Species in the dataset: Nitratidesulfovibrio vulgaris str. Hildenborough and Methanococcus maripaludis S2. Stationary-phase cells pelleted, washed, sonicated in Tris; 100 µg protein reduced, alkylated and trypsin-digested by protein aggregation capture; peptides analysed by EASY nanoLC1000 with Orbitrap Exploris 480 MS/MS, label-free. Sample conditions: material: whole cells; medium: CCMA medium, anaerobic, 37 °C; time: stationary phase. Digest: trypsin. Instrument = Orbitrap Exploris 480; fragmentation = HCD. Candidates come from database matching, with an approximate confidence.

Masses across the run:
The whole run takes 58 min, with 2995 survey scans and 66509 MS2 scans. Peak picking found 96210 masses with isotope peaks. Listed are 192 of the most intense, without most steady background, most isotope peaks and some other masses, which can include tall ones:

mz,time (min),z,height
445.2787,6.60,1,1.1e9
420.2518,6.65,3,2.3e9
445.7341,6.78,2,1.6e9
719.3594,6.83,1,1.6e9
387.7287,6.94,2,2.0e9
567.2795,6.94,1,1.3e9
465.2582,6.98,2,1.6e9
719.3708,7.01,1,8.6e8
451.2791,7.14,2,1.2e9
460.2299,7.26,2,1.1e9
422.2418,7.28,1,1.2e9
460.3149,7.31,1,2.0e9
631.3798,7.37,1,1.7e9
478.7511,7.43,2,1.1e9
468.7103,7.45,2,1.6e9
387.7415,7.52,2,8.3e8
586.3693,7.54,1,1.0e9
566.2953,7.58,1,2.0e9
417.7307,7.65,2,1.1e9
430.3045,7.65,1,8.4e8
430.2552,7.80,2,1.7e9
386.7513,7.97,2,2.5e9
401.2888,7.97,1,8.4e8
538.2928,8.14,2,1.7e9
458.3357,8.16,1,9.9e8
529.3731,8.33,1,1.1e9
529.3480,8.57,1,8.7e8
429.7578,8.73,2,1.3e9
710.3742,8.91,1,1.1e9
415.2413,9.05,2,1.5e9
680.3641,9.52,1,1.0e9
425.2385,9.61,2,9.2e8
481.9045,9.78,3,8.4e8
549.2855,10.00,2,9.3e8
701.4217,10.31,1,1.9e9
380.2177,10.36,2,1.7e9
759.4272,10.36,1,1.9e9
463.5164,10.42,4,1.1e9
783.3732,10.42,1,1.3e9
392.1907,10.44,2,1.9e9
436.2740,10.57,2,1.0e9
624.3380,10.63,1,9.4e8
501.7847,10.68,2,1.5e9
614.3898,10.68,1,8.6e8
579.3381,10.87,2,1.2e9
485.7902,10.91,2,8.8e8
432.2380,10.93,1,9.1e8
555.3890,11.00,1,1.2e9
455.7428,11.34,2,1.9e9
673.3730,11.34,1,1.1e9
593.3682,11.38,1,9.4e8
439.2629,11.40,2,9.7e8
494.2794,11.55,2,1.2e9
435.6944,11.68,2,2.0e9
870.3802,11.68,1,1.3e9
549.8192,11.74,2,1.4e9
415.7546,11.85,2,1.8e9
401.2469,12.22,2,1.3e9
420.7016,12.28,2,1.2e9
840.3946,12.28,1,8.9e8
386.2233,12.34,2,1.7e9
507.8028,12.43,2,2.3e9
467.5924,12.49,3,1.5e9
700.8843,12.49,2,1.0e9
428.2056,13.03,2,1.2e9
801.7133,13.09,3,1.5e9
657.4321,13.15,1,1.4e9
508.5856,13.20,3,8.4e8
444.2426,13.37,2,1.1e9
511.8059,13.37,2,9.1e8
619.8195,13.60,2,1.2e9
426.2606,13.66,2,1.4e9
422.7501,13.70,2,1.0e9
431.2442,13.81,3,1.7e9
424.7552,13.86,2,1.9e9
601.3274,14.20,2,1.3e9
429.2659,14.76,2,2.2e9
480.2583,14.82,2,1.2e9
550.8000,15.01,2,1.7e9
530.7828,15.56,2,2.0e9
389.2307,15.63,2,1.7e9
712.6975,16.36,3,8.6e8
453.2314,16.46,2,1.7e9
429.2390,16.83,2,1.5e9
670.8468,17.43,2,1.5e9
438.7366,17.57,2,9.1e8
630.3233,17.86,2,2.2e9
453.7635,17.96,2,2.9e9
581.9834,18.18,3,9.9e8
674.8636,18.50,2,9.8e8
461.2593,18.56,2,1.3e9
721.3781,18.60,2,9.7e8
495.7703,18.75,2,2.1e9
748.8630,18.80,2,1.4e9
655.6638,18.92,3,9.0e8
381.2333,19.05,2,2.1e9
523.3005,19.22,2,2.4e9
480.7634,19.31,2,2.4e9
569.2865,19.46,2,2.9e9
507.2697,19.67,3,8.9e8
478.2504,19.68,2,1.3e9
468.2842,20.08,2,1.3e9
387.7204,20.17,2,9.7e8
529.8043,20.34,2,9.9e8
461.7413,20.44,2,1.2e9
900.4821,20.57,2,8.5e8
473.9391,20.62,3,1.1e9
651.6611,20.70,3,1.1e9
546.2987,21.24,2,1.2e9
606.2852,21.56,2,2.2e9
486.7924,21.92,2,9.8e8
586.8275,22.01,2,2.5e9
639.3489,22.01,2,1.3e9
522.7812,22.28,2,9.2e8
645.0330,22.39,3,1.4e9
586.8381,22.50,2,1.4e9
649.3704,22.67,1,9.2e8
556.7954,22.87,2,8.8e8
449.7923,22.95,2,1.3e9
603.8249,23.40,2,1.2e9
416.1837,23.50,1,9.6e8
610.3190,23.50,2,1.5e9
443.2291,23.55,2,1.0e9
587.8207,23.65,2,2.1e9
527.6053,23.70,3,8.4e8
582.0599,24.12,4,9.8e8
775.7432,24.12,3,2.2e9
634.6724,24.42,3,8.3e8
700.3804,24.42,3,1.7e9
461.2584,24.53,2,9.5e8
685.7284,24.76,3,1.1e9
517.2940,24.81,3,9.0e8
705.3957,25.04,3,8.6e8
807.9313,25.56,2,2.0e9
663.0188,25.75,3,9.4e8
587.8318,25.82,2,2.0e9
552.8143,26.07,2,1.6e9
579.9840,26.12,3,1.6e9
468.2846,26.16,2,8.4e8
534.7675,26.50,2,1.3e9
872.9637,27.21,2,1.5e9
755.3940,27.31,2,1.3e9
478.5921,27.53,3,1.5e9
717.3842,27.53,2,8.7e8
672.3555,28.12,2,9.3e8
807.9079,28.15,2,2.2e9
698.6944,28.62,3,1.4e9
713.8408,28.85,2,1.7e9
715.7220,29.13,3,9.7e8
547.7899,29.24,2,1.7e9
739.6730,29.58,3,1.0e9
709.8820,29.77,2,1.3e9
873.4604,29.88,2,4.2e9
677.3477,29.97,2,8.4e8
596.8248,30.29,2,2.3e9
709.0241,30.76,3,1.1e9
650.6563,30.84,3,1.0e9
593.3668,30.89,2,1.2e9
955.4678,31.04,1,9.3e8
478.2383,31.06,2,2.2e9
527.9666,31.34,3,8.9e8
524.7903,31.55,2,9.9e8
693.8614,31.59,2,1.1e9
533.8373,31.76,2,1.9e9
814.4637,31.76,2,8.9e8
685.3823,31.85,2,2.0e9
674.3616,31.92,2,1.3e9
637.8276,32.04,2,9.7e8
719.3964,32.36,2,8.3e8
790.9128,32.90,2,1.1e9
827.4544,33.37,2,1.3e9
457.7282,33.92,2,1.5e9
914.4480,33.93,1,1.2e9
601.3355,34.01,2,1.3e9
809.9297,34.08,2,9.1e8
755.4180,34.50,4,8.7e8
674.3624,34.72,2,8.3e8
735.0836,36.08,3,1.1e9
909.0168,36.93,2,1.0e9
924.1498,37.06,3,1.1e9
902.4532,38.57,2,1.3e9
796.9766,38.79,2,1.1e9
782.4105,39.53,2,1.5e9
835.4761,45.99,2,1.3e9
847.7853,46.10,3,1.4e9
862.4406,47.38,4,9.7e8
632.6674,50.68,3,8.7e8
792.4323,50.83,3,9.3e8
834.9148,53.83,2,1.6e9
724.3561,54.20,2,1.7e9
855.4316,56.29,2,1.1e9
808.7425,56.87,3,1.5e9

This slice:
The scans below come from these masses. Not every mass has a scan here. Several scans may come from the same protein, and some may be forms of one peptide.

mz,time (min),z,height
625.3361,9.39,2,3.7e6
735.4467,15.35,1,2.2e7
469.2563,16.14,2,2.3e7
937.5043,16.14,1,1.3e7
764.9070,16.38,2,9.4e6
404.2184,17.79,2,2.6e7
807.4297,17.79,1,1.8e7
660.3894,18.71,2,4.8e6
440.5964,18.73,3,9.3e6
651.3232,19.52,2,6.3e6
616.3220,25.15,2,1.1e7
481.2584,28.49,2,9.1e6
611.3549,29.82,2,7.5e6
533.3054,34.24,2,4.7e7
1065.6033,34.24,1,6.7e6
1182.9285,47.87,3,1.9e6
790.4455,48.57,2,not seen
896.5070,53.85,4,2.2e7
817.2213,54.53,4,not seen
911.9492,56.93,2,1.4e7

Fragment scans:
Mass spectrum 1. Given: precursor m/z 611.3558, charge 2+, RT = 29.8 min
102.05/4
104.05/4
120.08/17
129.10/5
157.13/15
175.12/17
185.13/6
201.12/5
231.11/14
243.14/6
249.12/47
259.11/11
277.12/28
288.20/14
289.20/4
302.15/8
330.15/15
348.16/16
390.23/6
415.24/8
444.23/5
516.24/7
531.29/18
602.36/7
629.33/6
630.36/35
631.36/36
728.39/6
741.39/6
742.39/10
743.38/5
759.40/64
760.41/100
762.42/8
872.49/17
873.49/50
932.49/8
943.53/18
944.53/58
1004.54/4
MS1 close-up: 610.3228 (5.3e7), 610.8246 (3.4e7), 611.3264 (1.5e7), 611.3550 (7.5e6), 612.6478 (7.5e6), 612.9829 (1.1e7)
Proposed peptide: VTLETFLSRR, 65%; else none of these, 35%
Fragment annotation: 102.05 E immonium, 120.08 F immonium, 175.12 y1, 201.12 b2, 390.23 y6²⁺, 602.36 precursor-H2O²⁺, 762.42 y6-NH3, 1004.54 y8-NH3
Probable second peptide in the scan: EFAIEVNEIR (2+, m/z 610.32): 277.12 b2, 288.20 y2, 348.16 b3, 531.29 y4, 630.36 y5, 759.40 y6, 872.49 y7, 943.53 y8

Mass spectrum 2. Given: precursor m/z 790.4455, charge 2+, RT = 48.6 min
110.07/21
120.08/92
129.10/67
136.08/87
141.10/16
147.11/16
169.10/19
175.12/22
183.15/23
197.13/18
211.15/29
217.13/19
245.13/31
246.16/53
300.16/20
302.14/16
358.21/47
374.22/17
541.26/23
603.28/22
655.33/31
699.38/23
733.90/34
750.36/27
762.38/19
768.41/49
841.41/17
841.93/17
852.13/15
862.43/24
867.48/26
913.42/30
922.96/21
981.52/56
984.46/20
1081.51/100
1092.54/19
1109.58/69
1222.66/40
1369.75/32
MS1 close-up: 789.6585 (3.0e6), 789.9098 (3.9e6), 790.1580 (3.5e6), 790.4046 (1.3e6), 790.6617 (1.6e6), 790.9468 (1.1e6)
Proposed peptide: LPFIQNVIFFDAR, 90%
Fragment annotation: 120.08 F immonium, 175.12 y1, 183.15 a2, 211.15 b2, 217.13 int. PF-CO, 245.13 int. PF, 246.16 y2, 358.21 b3, 655.33 y5, 733.90 y12²⁺, 768.41 y6, 867.48 y7, 981.52 y8, 1109.58 y9, 1222.66 y10
Probable second peptide in the scan: LKADAEAYLGETVTEAVITVPAYFNDAQR (4+, m/z 789.66): 374.22 y3, 603.28 y5, 750.36 y6, 862.43 b8, 913.42 y7, 984.46 y8, 1081.51 y9

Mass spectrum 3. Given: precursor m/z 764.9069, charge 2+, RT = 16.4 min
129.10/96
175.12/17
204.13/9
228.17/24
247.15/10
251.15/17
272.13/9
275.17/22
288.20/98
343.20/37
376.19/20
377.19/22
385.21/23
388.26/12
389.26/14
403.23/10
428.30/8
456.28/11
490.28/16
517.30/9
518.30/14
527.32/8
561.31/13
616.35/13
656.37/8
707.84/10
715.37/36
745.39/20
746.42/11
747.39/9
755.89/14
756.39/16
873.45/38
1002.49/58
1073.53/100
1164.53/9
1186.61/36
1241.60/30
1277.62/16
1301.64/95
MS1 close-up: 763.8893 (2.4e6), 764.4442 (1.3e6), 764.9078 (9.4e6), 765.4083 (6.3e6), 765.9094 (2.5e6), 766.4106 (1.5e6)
Proposed peptide: VKDIAEQENVDIR, 99%
Fragment annotation: 175.12 y1, 228.17 b2, 288.20 y2, 343.20 b3, 403.23 y3, 456.28 b4, 527.32 b5, 616.35 y5, 656.37 b6, 715.37 y12²⁺, 745.39 y6, 756.39 precursor-NH3²⁺, 873.45 y7, 1002.49 y8, 1073.53 y9, 1186.61 y10, 1241.60 b11, 1301.64 y11

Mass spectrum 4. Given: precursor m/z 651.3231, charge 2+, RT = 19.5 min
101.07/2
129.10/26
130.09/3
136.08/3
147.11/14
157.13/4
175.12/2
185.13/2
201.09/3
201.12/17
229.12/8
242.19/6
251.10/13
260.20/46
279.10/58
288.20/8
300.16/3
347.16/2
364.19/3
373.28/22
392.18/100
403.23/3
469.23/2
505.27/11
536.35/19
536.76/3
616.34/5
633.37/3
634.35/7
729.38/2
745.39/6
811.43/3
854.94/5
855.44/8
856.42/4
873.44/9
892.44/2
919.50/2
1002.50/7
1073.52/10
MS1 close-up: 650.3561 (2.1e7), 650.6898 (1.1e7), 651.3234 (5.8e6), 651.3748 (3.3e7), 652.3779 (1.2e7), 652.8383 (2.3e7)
Against scan 3, this peptide measures about 227.17 Da lighter. The peaks in common include that scan's y1, y2, y3, y5, y6, y7, y8 and y9. Moved by the same mass: that scan's b4 to 229.12 (b2 here), b5 to 300.16 (b3 here).
Proposed peptide: DIAEQENVDIR, 99%
Fragment annotation: 101.07 Q immonium, 175.12 y1, 201.12 a2, 229.12 b2, 288.20 y2, 300.16 b3, 403.23 y3, 616.34 y5, 745.39 y6, 855.44 y7-H2O, 856.42 y7-NH3, 873.44 y7, 1002.50 y8, 1073.52 y9

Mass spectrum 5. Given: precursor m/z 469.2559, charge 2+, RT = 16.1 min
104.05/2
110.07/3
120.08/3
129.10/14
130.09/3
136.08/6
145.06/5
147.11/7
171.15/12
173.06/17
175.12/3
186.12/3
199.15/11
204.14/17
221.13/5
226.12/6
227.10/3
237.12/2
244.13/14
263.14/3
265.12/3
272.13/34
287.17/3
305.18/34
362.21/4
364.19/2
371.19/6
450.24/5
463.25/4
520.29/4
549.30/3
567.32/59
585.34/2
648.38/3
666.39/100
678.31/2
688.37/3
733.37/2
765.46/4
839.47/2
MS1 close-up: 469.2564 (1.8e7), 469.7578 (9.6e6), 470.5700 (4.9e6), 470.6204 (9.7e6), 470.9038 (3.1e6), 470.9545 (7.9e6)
Proposed peptide: DGVVVYTGK, 99%
Fragment annotation: 129.10 y1-H2O, 130.09 y1-NH3, 136.08 Y immonium, 145.06 a2, 147.11 y1, 171.15 int. VV-CO, 173.06 b2, 186.12 y2-H2O, 199.15 int. VV, 204.14 y2, 237.12 int. YT-CO, 244.13 a3, 263.14 int. VY, 265.12 int. YT, 272.13 b3, 287.17 y3-H2O, 305.18 y3, 362.21 int. VVY, 364.19 int. VYT, 371.19 b4, 450.24 y4-H2O, 463.25 int. VVYT, 549.30 y5-H2O, 567.32 y5, 648.38 y6-H2O, 666.39 y6, 765.46 y7

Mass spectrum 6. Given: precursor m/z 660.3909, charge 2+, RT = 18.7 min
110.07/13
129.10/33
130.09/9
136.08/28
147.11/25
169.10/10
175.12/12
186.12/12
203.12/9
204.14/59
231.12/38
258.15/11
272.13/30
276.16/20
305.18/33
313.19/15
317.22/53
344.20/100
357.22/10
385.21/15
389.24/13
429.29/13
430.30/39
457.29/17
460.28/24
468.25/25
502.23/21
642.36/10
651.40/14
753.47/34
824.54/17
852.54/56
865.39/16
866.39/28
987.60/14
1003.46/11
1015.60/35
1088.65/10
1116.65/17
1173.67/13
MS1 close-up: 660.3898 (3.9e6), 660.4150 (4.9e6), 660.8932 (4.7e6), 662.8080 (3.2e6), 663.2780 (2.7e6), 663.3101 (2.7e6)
Against scan 5, this peptide measures about 382.27 Da heavier. Recurring here: scan 5's y1, y2 and y3. Moved by the same mass: that scan's b4 to 753.47 (b7 here).
Proposed peptide: LLRDGVVVYTGK, 90%
Fragment annotation: 129.10 y1-H2O, 130.09 y1-NH3, 136.08 Y immonium, 147.11 y1, 186.12 y2-H2O, 204.14 y2, 272.13 int. DGV, 305.18 y3, 468.25 y4, 753.47 b7, 824.54 a8, 852.54 b8, 987.60 a9, 1015.60 b9, 1088.65 a10, 1116.65 b10, 1173.67 b11

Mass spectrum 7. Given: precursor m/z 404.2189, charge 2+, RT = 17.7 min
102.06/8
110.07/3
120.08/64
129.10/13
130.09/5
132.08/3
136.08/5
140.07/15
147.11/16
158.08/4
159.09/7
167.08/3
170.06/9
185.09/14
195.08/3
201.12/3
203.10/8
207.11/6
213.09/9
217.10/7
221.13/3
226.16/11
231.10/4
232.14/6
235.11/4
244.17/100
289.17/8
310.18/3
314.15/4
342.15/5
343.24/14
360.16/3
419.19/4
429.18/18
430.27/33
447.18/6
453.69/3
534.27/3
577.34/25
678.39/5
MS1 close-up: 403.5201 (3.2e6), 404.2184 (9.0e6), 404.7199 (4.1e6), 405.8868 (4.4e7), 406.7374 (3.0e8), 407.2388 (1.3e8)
Proposed peptide: ETFSVPK, 99%
Fragment annotation: 102.06 a1, 120.08 F immonium, 129.10 y1-H2O, 130.09 y1-NH3, 147.11 y1, 203.10 a2, 207.11 int. FS-CO, 213.09 b2-H2O, 217.10 int. FS-H2O, 226.16 y2-H2O, 231.10 b2, 235.11 int. FS, 244.17 y2, 289.17 y5²⁺, 343.24 y3, 360.16 b3-H2O, 430.27 y4, 577.34 y5, 678.39 y6

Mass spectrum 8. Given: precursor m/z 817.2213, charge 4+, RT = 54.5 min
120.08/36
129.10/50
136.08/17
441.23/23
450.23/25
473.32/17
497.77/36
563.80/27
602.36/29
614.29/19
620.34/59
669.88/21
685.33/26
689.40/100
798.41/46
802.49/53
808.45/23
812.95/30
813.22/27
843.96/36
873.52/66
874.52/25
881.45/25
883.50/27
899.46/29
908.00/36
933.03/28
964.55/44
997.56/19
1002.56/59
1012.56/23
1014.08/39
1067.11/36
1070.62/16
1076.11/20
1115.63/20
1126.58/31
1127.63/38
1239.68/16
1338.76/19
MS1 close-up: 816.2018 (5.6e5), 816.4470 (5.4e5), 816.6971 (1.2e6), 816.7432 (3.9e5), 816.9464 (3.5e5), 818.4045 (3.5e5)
Proposed peptide: RADAAEALTLNLVLKADVQGTLEAISEAVRK, 90%
Fragment annotation: 129.10 y1-H2O, 441.23 b9-H2O²⁺, 450.23 b9²⁺, 473.32 y4, 497.77 b10-H2O²⁺, 563.80 b11²⁺, 602.36 y5, 614.29 b6, 620.34 b12²⁺, 669.88 b13²⁺, 685.33 b7, 689.40 y6, 798.41 b8, 802.49 y7, 808.45 y15²⁺, 812.95 precursor-NH3⁴⁺, 843.96 y16²⁺, 873.52 y8, 881.45 b9-H2O, 883.50 b17²⁺, 899.46 b9, 908.00 y17²⁺, 933.03 b18²⁺, 964.55 y18²⁺, 1002.56 y9, 1012.56 b10, 1014.08 y19²⁺, 1067.11 b21-H2O²⁺, 1070.62 y20²⁺, 1076.11 b21²⁺, 1115.63 y10, 1126.58 b11, 1127.63 y21²⁺, 1239.68 b12, 1338.76 b13

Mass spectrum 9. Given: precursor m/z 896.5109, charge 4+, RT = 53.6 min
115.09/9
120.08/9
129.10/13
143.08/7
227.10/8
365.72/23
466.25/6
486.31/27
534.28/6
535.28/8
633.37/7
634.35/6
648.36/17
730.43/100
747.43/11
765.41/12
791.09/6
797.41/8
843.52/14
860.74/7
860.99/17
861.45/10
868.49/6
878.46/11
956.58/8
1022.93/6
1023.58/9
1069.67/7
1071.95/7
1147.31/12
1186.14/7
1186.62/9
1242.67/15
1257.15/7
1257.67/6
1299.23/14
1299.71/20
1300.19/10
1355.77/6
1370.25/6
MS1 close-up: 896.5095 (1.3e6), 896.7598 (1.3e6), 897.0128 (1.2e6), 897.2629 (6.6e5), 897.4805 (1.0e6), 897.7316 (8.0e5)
Proposed peptide: none found

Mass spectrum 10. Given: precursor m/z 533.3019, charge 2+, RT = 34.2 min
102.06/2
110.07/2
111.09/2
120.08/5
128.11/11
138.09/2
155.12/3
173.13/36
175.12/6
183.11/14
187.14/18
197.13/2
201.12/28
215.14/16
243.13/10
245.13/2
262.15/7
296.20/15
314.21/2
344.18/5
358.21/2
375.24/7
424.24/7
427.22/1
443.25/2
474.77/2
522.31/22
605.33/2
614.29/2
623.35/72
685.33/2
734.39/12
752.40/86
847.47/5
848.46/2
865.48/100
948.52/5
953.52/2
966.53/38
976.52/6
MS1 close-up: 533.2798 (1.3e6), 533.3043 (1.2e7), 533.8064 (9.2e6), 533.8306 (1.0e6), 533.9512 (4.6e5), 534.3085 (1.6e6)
Proposed peptide: VTLETFLSR, 99%
Fragment annotation: 102.06 E immonium, 120.08 F immonium, 173.13 a2, 175.12 y1, 183.11 b2-H2O, 187.14 int. TL-CO, 197.13 int. TL-H2O, 201.12 b2, 215.14 int. TL, 243.13 int. LE, 245.13 y2-NH3, 262.15 y2, 296.20 b3-H2O, 314.21 b3, 344.18 int. TLE, 358.21 y3-NH3, 375.24 y3, 424.24 y7-H2O²⁺, 443.25 b4, 474.77 y8-H2O²⁺, 522.31 y4, 623.35 y5, 734.39 y6-H2O, 752.40 y6, 847.47 y7-H2O, 848.46 y7-NH3, 865.48 y7, 948.52 y8-H2O, 966.53 y8

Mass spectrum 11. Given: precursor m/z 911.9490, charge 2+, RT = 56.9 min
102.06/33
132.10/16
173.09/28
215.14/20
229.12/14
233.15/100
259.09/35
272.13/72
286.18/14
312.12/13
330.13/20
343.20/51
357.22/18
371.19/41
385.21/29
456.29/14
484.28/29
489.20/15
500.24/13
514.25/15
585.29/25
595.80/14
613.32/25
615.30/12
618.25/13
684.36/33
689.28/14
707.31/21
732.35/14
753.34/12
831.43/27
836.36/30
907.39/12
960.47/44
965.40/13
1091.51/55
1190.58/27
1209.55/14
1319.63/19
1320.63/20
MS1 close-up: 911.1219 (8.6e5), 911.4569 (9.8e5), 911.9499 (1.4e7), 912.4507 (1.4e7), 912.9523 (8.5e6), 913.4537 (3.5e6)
Proposed peptide: VGDVIEAFEMVEEAATL, 99%
Fragment annotation: 102.06 E immonium, 132.10 y1, 173.09 int. AT, 215.14 y2-H2O, 229.12 int. VE, 233.15 y2, 259.09 int. EE, 272.13 b3, 286.18 y3-H2O, 312.12 int. EEA-H2O, 330.13 int. EEA, 343.20 a4, 357.22 y4-H2O, 371.19 b4, 385.21 int. GDVI, 456.29 a5, 484.28 b5, 489.20 int. EMVE, 613.32 b6, 615.30 y6-H2O, 684.36 b7, 831.43 b8, 960.47 b9, 1091.51 b10, 1190.58 b11, 1319.63 b12, 1320.63 b12 M+1

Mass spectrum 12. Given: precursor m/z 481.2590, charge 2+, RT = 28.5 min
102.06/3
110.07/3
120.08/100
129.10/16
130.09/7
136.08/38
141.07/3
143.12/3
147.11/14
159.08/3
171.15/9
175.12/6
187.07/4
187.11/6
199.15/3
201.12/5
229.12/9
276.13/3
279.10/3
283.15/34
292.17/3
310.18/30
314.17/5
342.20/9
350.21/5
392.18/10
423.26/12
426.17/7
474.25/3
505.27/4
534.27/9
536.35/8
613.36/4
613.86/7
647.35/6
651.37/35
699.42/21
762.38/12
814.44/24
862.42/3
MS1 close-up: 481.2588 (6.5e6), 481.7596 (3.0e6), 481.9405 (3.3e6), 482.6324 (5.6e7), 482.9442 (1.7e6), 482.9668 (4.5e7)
Proposed peptide: FYDIIYK, 99%
Fragment annotation: 120.08 F immonium, 129.10 y1-H2O, 130.09 y1-NH3, 136.08 Y immonium, 147.11 y1, 201.12 int. DI-CO, 229.12 int. DI, 279.10 int. YD, 283.15 a2, 292.17 y2-H2O, 310.18 y2, 342.20 int. DII, 392.18 int. YDI, 423.26 y3, 426.17 b3, 505.27 int. YDII, 536.35 y4, 651.37 y5, 814.44 y6

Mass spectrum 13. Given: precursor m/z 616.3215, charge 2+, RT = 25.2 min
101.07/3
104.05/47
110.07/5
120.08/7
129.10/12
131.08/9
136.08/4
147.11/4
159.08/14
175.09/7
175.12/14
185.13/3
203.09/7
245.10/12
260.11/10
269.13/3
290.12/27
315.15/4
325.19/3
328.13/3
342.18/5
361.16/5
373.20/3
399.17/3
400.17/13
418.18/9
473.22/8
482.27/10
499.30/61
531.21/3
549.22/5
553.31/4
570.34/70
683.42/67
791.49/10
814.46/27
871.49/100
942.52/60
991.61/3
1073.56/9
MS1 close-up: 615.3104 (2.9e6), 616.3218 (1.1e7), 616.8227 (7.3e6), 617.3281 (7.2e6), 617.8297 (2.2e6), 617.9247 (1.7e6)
Proposed peptide: SAMAGMLAPVQR, 99%
Fragment annotation: 101.07 Q immonium, 104.05 M immonium, 131.08 a2, 159.08 b2, 175.09 int. AM-CO, 175.12 y1, 185.13 int. LA, 203.09 int. AM, 260.11 int. MAG, 290.12 b3, 325.19 int. PVQ, 361.16 b4, 400.17 b5-H2O, 418.18 b5, 482.27 y4-NH3, 499.30 y4, 531.21 b6-H2O, 549.22 b6, 553.31 y5-NH3, 570.34 y5, 683.42 y6, 814.46 y7, 871.49 y8, 942.52 y9, 1073.56 y10

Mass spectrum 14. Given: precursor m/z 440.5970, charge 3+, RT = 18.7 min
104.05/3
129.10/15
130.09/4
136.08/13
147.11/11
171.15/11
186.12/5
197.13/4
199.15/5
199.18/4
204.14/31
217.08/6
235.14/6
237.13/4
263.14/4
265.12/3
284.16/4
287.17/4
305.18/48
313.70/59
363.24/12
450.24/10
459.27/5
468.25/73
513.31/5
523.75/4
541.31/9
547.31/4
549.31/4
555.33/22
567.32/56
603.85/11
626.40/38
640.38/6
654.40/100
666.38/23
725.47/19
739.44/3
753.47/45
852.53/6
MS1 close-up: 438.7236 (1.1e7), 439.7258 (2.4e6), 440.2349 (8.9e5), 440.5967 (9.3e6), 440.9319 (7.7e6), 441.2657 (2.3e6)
Same neutral mass as scan 6, at another charge and at about the same time. Shared peaks include scan 6's b7, b8, y1, y2, y3 and y4.
Proposed peptide: LLRDGVVVYTGK, 99%
Fragment annotation: 129.10 y1-H2O, 130.09 y1-NH3, 136.08 Y immonium, 147.11 y1, 171.15 int. VV-CO, 186.12 y2-H2O, 199.15 int. VV, 199.18 a2, 204.14 y2, 235.14 int. VY-CO, 237.13 int. YT-CO, 263.14 int. VY, 265.12 int. YT, 284.16 y5²⁺, 287.17 y3-H2O, 305.18 y3, 450.24 y4-H2O, 468.25 y4, 547.31 y10²⁺, 549.31 y5-H2O, 555.33 b5, 567.32 y5, 603.85 y11²⁺, 626.40 a6, 654.40 b6, 666.38 y6, 725.47 a7, 753.47 b7, 852.53 b8

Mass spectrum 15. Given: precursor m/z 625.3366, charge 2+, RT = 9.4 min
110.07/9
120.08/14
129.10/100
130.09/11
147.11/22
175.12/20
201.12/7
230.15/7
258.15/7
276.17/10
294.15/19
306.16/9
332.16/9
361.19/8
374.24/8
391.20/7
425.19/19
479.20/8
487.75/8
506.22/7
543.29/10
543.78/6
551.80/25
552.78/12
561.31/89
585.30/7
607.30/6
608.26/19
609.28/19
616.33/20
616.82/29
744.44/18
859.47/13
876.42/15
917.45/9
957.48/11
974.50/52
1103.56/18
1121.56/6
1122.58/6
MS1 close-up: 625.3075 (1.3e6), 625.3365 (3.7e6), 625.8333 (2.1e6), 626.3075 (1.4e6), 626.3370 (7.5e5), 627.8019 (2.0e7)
Proposed peptide: FKDDVRDVQK, 99%
Fragment annotation: 120.08 F immonium, 129.10 y1-H2O, 130.09 y1-NH3, 147.11 y1, 258.15 y2-NH3, 276.17 b2, 294.15 b5-H2O²⁺, 374.24 y3, 391.20 b3, 487.75 y8²⁺, 506.22 b4, 543.29 y9-NH3²⁺, 551.80 y9²⁺, 616.33 precursor-H2O²⁺, 616.82 precursor-NH3²⁺, 744.44 y6, 859.47 y7, 876.42 b7, 957.48 b8-H2O, 974.50 y8, 1103.56 b9

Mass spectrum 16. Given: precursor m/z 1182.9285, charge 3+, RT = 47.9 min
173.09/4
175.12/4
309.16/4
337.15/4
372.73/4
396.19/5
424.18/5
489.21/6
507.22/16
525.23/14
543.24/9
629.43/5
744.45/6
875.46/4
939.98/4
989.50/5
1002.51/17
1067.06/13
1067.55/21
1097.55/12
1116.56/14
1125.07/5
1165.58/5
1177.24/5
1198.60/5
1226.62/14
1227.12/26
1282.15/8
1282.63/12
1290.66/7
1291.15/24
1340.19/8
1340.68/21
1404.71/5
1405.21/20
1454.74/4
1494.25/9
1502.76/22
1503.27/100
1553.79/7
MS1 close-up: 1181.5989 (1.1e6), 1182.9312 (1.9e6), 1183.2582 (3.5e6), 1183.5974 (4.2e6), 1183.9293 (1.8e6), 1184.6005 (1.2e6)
Proposed peptide: EAGPSTPVEVQGFDGVVEAGEEFVSVADDKVARR, 90%
Fragment annotation: 173.09 a2, 175.12 y1, 337.15 b4-H2O, 372.73 y6²⁺, 424.18 b5-H2O, 525.23 b6-H2O, 543.24 b6, 629.43 y5, 744.45 y6, 1067.06 y20²⁺, 1177.24 precursor-NH3³⁺, 1226.62 y23²⁺, 1227.12 y23²⁺ M+1, 1282.15 y24-NH3²⁺, 1282.63 b13-NH3, 1290.66 y24²⁺, 1340.19 y25²⁺, 1340.68 y25²⁺ M+1, 1404.71 y26²⁺, 1494.25 y28-NH3²⁺, 1502.76 y28²⁺

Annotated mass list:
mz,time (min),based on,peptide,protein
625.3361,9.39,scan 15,FKDDVRDVQK,infB
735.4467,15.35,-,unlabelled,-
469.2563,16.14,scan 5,DGVVVYTGK,infB
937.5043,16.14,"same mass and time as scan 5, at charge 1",DGVVVYTGK,infB
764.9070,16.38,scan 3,VKDIAEQENVDIR,infB
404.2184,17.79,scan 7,ETFSVPK,infB
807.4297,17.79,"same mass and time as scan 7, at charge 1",ETFSVPK,infB
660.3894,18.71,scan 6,LLRDGVVVYTGK,infB
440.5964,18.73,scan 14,LLRDGVVVYTGK,infB
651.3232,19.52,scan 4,DIAEQENVDIR,infB
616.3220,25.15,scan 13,SAMAGMLAPVQR,infB
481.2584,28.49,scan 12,FYDIIYK,infB
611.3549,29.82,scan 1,VTLETFLSRR (uncertain),"infB, if the peptide is right"
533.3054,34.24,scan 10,VTLETFLSR,infB
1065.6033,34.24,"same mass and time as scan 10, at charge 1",VTLETFLSR,infB
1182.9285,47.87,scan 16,EAGPSTPVEVQGFDGVVEAGEEFVSVADDKVARR,infB
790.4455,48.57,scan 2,LPFIQNVIFFDAR,Protein HflC (Q72E95)
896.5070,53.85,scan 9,unlabelled,-
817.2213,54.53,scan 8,RADAAEALTLNLVLKADVQGTLEAISEAVRK,infB
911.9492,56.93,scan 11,VGDVIEAFEMVEEAATL,infB

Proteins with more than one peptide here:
- Scans 3, 4, 5, 6, 7, 8, 10, 11, 12, 13, 14, 15 and 16: 12 peptides of Translation initiation factor IF-2 (infB, Q72ER1, Nitratidesulfovibrio vulgaris). These scans cover residues 808-841, 861-900, 944-963, 970-981, 992-998, 1020-1031, 1038-1047 and 1063-1079 of its 1079 residues. Scan 1 may belong here too.